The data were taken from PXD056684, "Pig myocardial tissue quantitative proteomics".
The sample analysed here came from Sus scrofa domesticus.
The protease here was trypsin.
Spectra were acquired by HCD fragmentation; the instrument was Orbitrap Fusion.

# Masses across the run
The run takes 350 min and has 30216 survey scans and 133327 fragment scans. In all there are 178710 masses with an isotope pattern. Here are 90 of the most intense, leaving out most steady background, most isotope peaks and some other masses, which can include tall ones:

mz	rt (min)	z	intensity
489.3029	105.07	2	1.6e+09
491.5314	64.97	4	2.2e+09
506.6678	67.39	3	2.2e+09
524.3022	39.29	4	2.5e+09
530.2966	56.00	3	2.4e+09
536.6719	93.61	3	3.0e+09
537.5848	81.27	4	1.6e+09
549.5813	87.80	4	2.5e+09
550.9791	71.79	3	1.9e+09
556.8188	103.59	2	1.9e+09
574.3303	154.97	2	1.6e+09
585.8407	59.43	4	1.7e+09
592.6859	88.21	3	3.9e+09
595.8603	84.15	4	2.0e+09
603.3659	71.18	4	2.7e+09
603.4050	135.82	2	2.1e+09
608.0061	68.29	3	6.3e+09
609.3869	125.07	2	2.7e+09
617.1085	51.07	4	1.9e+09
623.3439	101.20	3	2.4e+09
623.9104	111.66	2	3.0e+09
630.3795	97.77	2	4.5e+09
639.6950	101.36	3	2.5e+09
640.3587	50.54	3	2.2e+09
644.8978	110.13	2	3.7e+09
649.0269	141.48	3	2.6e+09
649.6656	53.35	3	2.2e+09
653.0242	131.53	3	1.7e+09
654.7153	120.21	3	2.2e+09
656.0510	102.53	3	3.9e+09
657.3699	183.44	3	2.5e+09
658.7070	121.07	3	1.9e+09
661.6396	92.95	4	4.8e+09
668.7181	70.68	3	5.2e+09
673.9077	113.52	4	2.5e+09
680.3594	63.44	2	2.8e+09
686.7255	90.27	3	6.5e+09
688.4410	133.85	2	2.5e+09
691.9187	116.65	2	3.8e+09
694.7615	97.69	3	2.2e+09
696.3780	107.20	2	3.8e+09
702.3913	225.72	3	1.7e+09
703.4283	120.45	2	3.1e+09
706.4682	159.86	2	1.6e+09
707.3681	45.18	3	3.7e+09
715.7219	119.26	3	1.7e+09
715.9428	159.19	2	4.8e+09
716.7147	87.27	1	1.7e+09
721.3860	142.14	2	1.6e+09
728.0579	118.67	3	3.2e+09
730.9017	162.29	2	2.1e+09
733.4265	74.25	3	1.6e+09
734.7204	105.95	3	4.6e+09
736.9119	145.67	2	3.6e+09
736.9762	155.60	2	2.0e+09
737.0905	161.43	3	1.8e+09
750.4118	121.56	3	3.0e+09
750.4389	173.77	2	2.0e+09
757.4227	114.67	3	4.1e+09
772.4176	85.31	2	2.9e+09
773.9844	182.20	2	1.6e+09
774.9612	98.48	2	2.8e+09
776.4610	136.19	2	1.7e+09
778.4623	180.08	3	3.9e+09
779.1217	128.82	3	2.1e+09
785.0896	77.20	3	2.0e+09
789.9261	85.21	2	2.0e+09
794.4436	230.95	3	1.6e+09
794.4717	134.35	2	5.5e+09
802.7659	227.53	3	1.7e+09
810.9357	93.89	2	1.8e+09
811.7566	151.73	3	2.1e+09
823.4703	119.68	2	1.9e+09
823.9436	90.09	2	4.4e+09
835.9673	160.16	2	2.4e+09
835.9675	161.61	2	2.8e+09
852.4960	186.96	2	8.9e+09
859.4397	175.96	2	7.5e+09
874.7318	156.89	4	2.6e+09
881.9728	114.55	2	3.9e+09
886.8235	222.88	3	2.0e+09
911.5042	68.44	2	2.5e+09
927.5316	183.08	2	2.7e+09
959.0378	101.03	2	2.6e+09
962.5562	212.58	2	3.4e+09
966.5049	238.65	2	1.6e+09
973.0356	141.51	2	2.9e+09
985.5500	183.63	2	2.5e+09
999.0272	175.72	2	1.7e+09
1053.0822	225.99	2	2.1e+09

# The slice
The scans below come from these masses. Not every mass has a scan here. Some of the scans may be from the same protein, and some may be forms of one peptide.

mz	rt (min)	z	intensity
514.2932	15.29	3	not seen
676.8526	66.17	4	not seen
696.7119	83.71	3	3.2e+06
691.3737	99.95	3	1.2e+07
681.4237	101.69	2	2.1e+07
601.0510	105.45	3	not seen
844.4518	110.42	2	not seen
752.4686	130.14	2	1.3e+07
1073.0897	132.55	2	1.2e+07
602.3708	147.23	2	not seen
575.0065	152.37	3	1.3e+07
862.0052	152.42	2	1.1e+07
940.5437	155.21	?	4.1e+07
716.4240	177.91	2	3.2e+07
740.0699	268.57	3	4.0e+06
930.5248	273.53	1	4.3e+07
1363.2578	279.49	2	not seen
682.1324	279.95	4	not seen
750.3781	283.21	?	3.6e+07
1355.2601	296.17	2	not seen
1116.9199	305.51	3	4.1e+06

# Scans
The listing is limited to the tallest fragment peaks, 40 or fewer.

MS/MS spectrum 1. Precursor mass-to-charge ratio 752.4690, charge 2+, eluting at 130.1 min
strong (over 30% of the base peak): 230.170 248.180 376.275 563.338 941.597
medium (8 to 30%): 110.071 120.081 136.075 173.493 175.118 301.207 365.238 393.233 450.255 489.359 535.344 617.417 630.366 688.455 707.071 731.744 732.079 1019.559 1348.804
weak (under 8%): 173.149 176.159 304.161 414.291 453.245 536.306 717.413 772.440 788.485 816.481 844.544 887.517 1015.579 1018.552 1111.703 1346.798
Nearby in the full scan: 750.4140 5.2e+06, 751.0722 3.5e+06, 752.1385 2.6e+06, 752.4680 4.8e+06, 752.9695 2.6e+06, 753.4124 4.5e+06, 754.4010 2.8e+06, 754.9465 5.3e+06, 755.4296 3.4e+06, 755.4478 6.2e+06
Rank 1: (+229.16)-YGLPGVAQLK(+229.16) (0.99)
Explained peaks: y(1) = 376.28; y(2) = 489.36; y(3) = 617.42; y(4) = 688.46; y(6) = 844.54; y(7) = 941.60; y(9) = 1111.70; b(1) = 393.23; b(2) = 450.26; b(3) = 563.34; b(5) = 717.41; b(6) = 816.48; b(7) = 887.52; b(8) = 1015.58; a(1) = 365.24; a(3) = 535.34; a(6) = 788.49; int. PGVAQ = 453.25; Y immonium = 136.08; whole tag = 230.17

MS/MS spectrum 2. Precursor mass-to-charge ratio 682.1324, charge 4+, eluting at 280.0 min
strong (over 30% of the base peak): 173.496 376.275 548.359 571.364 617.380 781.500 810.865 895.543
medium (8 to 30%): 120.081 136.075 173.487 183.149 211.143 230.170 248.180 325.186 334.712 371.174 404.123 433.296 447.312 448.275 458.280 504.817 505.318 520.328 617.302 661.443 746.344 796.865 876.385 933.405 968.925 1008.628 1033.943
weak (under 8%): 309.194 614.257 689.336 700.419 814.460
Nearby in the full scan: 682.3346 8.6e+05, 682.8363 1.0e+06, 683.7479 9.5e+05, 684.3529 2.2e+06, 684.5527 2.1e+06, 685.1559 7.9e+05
Rank 1: (+229.16)-LDLPINLVGLAPLC(+57.02)ENM(+15.99)PSGK(+229.16) (0.99)
Explained peaks: y(1) = 376.28; y(2) = 433.30; y(3) = 520.33; y(4) = 617.38; y(4)^2+ = 309.19; y(10)^2+ = 689.34; b(2) = 458.28; b(3) = 571.36; b(5) = 781.50; b(6) = 895.54; b(7) = 1008.63; y(5)-64 = 700.42; y(6)-64 = 814.46; int. LP-28 = 183.15; int. LP = 211.14; int. PIN = 325.19; int. PLC(+57.02) = 371.17; int. C(+57.02)EN = 404.12; int. PLC(+57.02)EN = 614.26; whole tag = 230.17

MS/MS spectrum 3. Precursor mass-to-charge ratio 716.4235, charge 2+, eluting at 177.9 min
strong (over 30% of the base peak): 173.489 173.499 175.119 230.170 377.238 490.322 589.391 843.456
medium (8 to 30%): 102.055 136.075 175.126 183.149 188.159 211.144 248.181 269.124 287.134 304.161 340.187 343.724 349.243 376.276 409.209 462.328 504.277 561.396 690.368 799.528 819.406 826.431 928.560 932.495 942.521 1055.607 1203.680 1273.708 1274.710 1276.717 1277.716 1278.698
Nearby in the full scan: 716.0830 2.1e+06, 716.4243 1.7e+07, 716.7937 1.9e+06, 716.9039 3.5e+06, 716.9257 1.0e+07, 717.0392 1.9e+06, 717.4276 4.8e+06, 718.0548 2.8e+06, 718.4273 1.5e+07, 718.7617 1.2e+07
Rank 1: (+229.16)-FLVPIESIER (0.99)
Explained peaks: y(1) = 175.12; y(2) = 304.16; y(4) = 504.28; y(7) = 843.46; y(8) = 942.52; y(9) = 1055.61; b(1) = 377.24; b(2) = 490.32; b(3) = 589.39; b(5) = 799.53; y(2)-17 = 287.13; y(7)-17 = 826.43; a(1) = 349.24; a(2) = 462.33; a(3) = 561.40; int. PI-28 = 183.15; int. PI = 211.14; int. PIE = 340.19; E immonium = 102.06; whole tag = 230.17

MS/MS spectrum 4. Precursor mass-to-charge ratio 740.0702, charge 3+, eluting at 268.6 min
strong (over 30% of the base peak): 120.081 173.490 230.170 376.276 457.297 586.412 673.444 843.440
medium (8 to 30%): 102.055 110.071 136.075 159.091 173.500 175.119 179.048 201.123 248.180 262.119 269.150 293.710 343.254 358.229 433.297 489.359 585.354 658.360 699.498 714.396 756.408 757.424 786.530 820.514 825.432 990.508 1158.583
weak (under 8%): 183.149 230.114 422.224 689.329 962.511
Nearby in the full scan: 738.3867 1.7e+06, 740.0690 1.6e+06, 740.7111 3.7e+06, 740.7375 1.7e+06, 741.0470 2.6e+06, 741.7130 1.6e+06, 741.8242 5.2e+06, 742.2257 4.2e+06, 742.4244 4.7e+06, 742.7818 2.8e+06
Rank 1: (+229.16)-QVPSDSFFNFFSPLK(+229.16) (0.99)
Explained peaks: y(1) = 376.28; y(2) = 489.36; y(3) = 586.41; y(3)^2+ = 293.71; y(4) = 673.44; y(5) = 820.51; b(1) = 358.23; b(2) = 457.30; b(5) = 756.41; b(6) = 843.44; b(7) = 990.51; b(6)-18 = 825.43; a(7) = 962.51; int. FN = 262.12; F immonium = 120.08; whole tag = 230.17

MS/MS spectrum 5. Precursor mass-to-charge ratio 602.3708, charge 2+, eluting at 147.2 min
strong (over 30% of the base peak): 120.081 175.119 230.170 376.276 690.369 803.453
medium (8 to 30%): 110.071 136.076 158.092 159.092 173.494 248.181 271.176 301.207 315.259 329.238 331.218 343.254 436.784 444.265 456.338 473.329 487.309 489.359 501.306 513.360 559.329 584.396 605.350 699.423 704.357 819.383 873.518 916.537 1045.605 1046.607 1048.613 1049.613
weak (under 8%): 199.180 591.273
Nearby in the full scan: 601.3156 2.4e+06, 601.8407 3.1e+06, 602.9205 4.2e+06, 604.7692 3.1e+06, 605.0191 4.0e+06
Rank 1: (+229.16)-TVEMLLLR (0.99)
Explained peaks: y(1) = 175.12; y(7) = 873.52; b(1) = 331.22; b(3) = 559.33; b(4) = 690.37; b(5) = 803.45; b(6) = 916.54; y(1)-17 = 158.09; y(2)-17 = 271.18; whole tag = 230.17

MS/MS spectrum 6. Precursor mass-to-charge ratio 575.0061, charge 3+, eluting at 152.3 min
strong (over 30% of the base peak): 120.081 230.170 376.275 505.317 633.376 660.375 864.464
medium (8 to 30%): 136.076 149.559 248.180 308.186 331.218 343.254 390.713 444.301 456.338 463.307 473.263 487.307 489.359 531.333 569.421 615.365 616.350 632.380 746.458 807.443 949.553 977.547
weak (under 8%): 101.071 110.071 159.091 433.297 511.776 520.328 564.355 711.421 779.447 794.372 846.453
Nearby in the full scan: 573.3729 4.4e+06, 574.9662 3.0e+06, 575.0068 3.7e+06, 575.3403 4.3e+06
Rank 1: (+229.16)-TLSEFGLIQEK(+229.16) (0.99)
Explained peaks: y(1) = 376.28; y(2) = 505.32; y(3) = 633.38; y(4) = 746.46; b(1) = 331.22; b(2) = 444.30; b(3) = 531.33; b(4) = 660.38; b(5) = 807.44; b(6) = 864.46; b(7) = 977.55; y(2)-18 = 487.31; y(3)-18 = 615.37; y(3)-17 = 616.35; y(3)-18^2+ = 308.19; b(6)-18 = 846.45; a(4) = 632.38; a(5) = 779.45; a(7) = 949.55; Q immonium = 101.07; F immonium = 120.08; whole tag = 230.17

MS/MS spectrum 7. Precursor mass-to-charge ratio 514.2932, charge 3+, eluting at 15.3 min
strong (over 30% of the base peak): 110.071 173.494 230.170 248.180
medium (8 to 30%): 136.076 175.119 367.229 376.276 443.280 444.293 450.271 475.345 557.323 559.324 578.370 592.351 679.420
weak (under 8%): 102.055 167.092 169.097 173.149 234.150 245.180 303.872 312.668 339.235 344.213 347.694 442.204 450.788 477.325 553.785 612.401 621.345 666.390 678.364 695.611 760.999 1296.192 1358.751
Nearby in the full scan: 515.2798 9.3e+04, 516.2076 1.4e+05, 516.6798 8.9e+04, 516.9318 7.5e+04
Rank 1: unknown

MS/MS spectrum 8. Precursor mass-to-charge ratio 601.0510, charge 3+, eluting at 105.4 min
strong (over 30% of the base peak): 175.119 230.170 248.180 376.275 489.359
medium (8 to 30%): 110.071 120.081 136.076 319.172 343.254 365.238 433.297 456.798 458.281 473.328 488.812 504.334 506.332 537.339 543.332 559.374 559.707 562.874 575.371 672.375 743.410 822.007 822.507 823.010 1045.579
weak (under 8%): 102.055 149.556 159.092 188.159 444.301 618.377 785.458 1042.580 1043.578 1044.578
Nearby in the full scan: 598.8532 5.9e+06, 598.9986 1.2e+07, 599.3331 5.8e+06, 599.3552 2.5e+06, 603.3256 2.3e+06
Rank 1: (+229.16)-TIVEEQLILK(+229.16)R selected as M+1 (0.35) or other (0.65)
Explained peaks: y(1) = 175.12; b(2) = 444.30; b(7) = 1042.58; E immonium = 102.06; whole tag = 230.17; b(7) M+1 = 1043.58; b(7) M+2 = 1044.58

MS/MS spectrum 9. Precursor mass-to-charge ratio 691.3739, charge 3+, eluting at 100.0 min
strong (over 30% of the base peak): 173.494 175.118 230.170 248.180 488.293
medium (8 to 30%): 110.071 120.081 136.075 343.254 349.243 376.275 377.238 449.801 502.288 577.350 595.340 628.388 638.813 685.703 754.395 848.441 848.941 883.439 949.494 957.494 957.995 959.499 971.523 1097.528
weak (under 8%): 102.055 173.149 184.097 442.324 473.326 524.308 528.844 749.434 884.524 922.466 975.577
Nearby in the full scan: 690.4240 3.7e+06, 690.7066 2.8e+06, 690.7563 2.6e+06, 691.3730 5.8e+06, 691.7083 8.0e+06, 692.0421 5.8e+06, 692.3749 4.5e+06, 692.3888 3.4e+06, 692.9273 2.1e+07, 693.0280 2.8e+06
Rank 1: (+229.16)-FFTEEVDSQK(+229.16)IDR (0.99)
Explained peaks: y(1) = 175.12; y(6) = 975.58; y(6)^2+ = 488.29; y(8)^2+ = 595.34; y(12)^2+ = 848.44; b(1) = 377.24; b(2) = 524.31; b(4) = 754.40; b(5) = 883.44; b(7) = 1097.53; b(12)^2+ = 949.49; a(1) = 349.24; precursor-17^3+ = 685.70; E immonium = 102.06; F immonium = 120.08; whole tag = 230.17; y(12)^2+ M+1 = 848.94

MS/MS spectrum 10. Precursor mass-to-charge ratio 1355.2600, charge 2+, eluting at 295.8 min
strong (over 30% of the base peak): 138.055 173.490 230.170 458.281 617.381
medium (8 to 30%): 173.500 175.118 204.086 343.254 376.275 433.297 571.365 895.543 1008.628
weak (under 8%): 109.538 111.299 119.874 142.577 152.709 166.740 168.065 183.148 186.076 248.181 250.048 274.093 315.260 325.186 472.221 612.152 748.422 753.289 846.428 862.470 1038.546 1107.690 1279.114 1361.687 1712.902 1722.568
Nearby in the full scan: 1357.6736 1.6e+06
Compared with scan 2, this peptide measures about 16.00 Da lighter. The peaks in common include scan 2's b(2), b(3), b(6), b(7), y(1), y(2) and y(4).
Rank 1: (+229.16)-LDLPINLVGLAPLC(+57.02)ENMPSGK(+229.16) (0.99)
Explained peaks: y(1) = 376.28; y(2) = 433.30; y(4) = 617.38; y(5) = 748.42; y(6) = 862.47; y(10) = 1361.69; b(1) = 343.25; b(2) = 458.28; b(3) = 571.37; b(6) = 895.54; b(7) = 1008.63; b(8) = 1107.69; a(1) = 315.26; int. PIN = 325.19; whole tag = 230.17

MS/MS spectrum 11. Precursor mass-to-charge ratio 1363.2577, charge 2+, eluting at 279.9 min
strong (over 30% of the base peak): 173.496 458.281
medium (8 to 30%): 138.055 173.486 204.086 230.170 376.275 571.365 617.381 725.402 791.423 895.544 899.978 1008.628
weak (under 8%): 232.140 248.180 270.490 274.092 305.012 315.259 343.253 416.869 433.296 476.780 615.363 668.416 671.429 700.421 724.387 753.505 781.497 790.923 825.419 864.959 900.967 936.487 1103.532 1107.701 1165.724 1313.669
Same neutral mass as scan 2, in a different charge state and at about the same time. The peaks in common include that scan's b(2), b(3), b(5), b(6), b(7), y(1), y(2) and y(4).
Rank 1: (+229.16)-LDLPINLVGLAPLC(+57.02)ENM(+15.99)PSGK(+229.16) (0.99)
Explained peaks: y(1) = 376.28; y(2) = 433.30; y(4) = 617.38; b(1) = 343.25; b(2) = 458.28; b(3) = 571.37; b(4) = 668.42; b(5) = 781.50; b(6) = 895.54; b(7) = 1008.63; b(8) = 1107.70; y(5)-64 = 700.42; y(8)-64 = 1103.53; y(10)-64 = 1313.67; a(1) = 315.26; a(5) = 753.51; whole tag = 230.17

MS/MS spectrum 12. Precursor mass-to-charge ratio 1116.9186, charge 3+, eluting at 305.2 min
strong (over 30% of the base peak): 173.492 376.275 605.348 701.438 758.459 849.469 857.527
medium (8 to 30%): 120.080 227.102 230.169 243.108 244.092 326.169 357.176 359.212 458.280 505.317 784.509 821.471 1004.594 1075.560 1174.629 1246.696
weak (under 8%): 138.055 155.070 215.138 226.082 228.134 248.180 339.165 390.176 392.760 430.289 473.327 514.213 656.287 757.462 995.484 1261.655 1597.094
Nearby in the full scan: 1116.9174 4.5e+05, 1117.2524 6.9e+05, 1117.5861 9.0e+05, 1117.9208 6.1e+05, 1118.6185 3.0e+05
Rank 1: (+229.16)-EVFPFPEVSQDELNEINQFVGPVEK(+229.16) (0.99)
Explained peaks: y(1) = 376.28; y(2) = 505.32; y(4) = 701.44; y(5) = 758.46; y(6) = 857.53; y(7) = 1004.59; y(9) = 1246.70; b(1) = 359.21; b(2) = 458.28; b(3) = 605.35; b(5) = 849.47; b(7) = 1075.56; b(8) = 1174.63; b(9) = 1261.66; a(2) = 430.29; a(5) = 821.47; int. PE = 227.10; int. LN = 228.13; int. NQ = 243.11; int. QD = 244.09; int. PEV = 326.17; int. ELN-18 = 339.17; int. ELN = 357.18; int. NQF = 390.18; int. PEVSQD = 656.29; F immonium = 120.08; whole tag = 230.17

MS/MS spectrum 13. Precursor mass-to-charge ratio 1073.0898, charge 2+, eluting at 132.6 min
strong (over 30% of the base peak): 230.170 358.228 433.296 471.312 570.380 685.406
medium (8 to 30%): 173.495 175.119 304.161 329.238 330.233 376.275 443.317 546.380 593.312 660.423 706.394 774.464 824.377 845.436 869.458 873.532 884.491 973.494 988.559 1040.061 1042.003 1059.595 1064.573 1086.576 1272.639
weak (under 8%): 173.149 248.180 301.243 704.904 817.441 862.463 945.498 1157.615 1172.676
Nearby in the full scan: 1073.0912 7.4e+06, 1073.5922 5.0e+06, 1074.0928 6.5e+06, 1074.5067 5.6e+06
Rank 1: (+229.16)-QIVDC(+57.02)QLADVNNIGK(+229.16) (0.99)
Explained peaks: y(1) = 376.28; y(2) = 433.30; y(3) = 546.38; y(4) = 660.42; y(5) = 774.46; y(6) = 873.53; y(7) = 988.56; y(8) = 1059.60; y(9) = 1172.68; b(1) = 358.23; b(2) = 471.31; b(3) = 570.38; b(4) = 685.41; b(5) = 845.44; b(6) = 973.49; b(7) = 1086.58; b(8) = 1157.62; b(9) = 1272.64; a(1) = 330.23; a(2) = 443.32; a(5) = 817.44; a(6) = 945.50; precursor-17^2+ = 1064.57; whole tag = 230.17

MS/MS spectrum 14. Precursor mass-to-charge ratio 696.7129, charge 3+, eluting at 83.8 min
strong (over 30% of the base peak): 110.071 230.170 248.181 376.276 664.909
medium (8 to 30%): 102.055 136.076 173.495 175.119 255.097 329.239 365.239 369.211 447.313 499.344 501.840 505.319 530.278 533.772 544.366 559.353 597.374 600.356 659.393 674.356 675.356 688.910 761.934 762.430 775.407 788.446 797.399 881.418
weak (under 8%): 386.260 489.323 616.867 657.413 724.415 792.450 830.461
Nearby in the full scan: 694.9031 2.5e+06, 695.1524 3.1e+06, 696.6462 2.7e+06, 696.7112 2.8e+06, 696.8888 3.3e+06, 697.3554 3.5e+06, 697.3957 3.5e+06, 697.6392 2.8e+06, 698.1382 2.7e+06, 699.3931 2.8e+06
Rank 1: (+42.01)-TELQQDVDDTK(+229.16)PAK(+229.16) (0.90)
Explained peaks: y(1) = 376.28; y(2) = 447.31; y(3) = 544.37; y(5)^2+ = 501.84; y(6)^2+ = 559.35; y(7)^2+ = 616.87; b(2)-18 = 255.10; E immonium = 102.06; whole tag = 230.17

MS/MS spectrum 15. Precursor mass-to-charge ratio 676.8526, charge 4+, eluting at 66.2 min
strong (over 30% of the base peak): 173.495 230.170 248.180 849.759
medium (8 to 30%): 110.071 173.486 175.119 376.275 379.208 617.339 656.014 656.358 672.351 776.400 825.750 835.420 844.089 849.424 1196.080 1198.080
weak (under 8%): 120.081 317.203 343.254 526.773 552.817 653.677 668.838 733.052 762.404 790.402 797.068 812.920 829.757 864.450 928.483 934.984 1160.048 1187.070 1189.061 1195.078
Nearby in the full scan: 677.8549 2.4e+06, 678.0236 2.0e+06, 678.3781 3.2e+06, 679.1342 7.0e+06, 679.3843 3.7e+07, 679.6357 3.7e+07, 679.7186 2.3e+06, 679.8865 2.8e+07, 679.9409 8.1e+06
Rank 1: unknown

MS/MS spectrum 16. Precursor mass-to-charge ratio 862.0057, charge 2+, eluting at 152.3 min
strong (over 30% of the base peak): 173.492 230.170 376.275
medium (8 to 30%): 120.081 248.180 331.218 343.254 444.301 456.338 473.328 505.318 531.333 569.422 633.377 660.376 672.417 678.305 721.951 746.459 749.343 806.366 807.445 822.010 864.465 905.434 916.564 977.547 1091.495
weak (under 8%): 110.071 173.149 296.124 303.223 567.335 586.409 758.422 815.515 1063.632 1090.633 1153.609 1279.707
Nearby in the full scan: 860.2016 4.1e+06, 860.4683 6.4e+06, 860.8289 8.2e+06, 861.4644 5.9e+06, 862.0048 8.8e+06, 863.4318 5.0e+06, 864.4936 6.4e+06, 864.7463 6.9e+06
The same neutral mass as scan 6, in a different charge state and at about the same time. Shared peaks include that scan's b(4), b(5), b(6), b(7), y(1), y(2), y(3) and y(4).
Rank 1: (+229.16)-TLSEFGLIQEK(+229.16) (0.99)
Explained peaks: y(1) = 376.28; y(2) = 505.32; y(3) = 633.38; y(4) = 746.46; y(6) = 916.56; y(7) = 1063.63; y(9) = 1279.71; b(1) = 331.22; b(2) = 444.30; b(3) = 531.33; b(4) = 660.38; b(5) = 807.45; b(6) = 864.47; b(7) = 977.55; b(8) = 1090.63; a(1) = 303.22; F immonium = 120.08; whole tag = 230.17
Further peaks fit a co-eluting peptide: (+229.16)-C(+57.02)SNSAGVGEPSEATEVTVVGDK(+229.16)LDIPK(+229.16), charge 4, m/z 862.46; its peaks: y(2) = 473.33; y(3) = 586.41; b(4) = 678.31; b(5) = 749.34; b(6) = 806.37; b(7) = 905.43; b(9) = 1091.50

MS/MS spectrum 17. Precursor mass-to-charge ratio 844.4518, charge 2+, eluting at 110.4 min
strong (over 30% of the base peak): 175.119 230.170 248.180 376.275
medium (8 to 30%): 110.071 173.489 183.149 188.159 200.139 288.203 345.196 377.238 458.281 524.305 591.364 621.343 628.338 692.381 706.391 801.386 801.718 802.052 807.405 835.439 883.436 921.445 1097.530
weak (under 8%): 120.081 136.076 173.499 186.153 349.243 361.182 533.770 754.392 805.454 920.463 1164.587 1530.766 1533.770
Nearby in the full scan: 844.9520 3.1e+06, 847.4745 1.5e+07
Against scan 9, the neutral mass is about 384.21 Da lighter. Shared peaks include scan 9's b(1), b(2), b(4), b(5) and b(7). Moved by the same mass: scan 9's y(6) to 591.36 (y(3) here).
Rank 1: (+229.16)-FFTEEVDSQK(+229.16) (0.99)
Explained peaks: y(1) = 376.28; y(3) = 591.36; y(4) = 706.39; y(5) = 805.45; y(8) = 1164.59; b(1) = 377.24; b(2) = 524.31; b(4) = 754.39; b(5) = 883.44; b(7) = 1097.53; a(1) = 349.24; precursor-18^2+ = 835.44; F immonium = 120.08; whole tag = 230.17

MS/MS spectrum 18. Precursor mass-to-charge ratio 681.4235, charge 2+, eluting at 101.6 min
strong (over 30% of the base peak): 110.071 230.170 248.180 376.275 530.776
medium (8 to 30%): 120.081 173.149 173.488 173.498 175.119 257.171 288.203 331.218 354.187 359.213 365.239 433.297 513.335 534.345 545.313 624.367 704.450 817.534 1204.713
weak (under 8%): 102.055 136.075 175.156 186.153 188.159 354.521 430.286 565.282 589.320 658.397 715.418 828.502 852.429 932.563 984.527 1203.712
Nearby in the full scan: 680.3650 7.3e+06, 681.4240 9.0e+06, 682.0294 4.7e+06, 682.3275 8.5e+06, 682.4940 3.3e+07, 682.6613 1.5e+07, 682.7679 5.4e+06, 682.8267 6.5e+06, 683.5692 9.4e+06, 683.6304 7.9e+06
Rank 1: (+229.16)-TVDLGLTGK(+229.16) (0.99)
Explained peaks: y(1) = 376.28; y(2) = 433.30; y(3) = 534.35; y(5) = 704.45; y(6) = 817.53; y(7) = 932.56; b(1) = 331.22; b(2) = 430.29; b(3) = 545.31; b(4) = 658.40; b(5) = 715.42; b(6) = 828.50; whole tag = 230.17

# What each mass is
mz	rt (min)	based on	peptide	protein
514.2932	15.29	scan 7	unassigned	-
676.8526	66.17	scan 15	unassigned	-
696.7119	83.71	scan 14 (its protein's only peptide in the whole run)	(+42.01)-TELQQDVDDTK(+229.16)PAK(+229.16)	GRAM domain containing 2B (A0A8D1R9K7) (rests on one peptide)
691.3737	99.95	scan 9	(+229.16)-FFTEEVDSQK(+229.16)IDR	ACAD9
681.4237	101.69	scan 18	(+229.16)-TVDLGLTGK(+229.16)	ACAD9
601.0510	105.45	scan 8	(+229.16)-TIVEEQLILK(+229.16)R selected as M+1 (only a guess)	ACAD9, if the peptide is right
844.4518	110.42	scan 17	(+229.16)-FFTEEVDSQK(+229.16)	ACAD9
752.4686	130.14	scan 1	(+229.16)-YGLPGVAQLK(+229.16)	ENDOG
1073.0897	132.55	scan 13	(+229.16)-QIVDC(+57.02)QLADVNNIGK(+229.16)	LAP3
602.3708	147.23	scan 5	(+229.16)-TVEMLLLR	ACAD9
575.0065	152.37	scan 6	(+229.16)-TLSEFGLIQEK(+229.16)	ACAD9
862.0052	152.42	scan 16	(+229.16)-TLSEFGLIQEK(+229.16)	ACAD9
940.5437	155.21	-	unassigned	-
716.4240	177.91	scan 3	(+229.16)-FLVPIESIER	ENDOG
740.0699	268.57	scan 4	(+229.16)-QVPSDSFFNFFSPLK(+229.16)	NAP1L4
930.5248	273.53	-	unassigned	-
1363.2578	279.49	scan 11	(+229.16)-LDLPINLVGLAPLC(+57.02)ENM(+15.99)PSGK(+229.16)	LAP3
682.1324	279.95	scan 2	(+229.16)-LDLPINLVGLAPLC(+57.02)ENM(+15.99)PSGK(+229.16)	LAP3
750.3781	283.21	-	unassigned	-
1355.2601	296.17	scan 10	(+229.16)-LDLPINLVGLAPLC(+57.02)ENMPSGK(+229.16)	LAP3
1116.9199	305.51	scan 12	(+229.16)-EVFPFPEVSQDELNEINQFVGPVEK(+229.16)	ACAD9

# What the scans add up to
- Scans 1 and 3: 2 peptides of Endonuclease (ENDOG, A0A4X1TPJ9). These scans cover residues 69-78 and 265-274 of its 299 residues.
- Scans 2, 10, 11 and 13: 2 peptides of Cytosol aminopeptidase (LAP3, P28839). These scans cover residues 322-342 and 441-455 of its 519 residues.
- Scans 5, 6, 9, 12, 16, 17 and 18: 6 peptides of Complex I assembly factor ACAD9, mitochondrial (ACAD9, A0A8D1U5F4). These scans cover residues 52-89, 335-345, 478-486 and 511-518 of its 621 residues. Scan 8 may belong here too.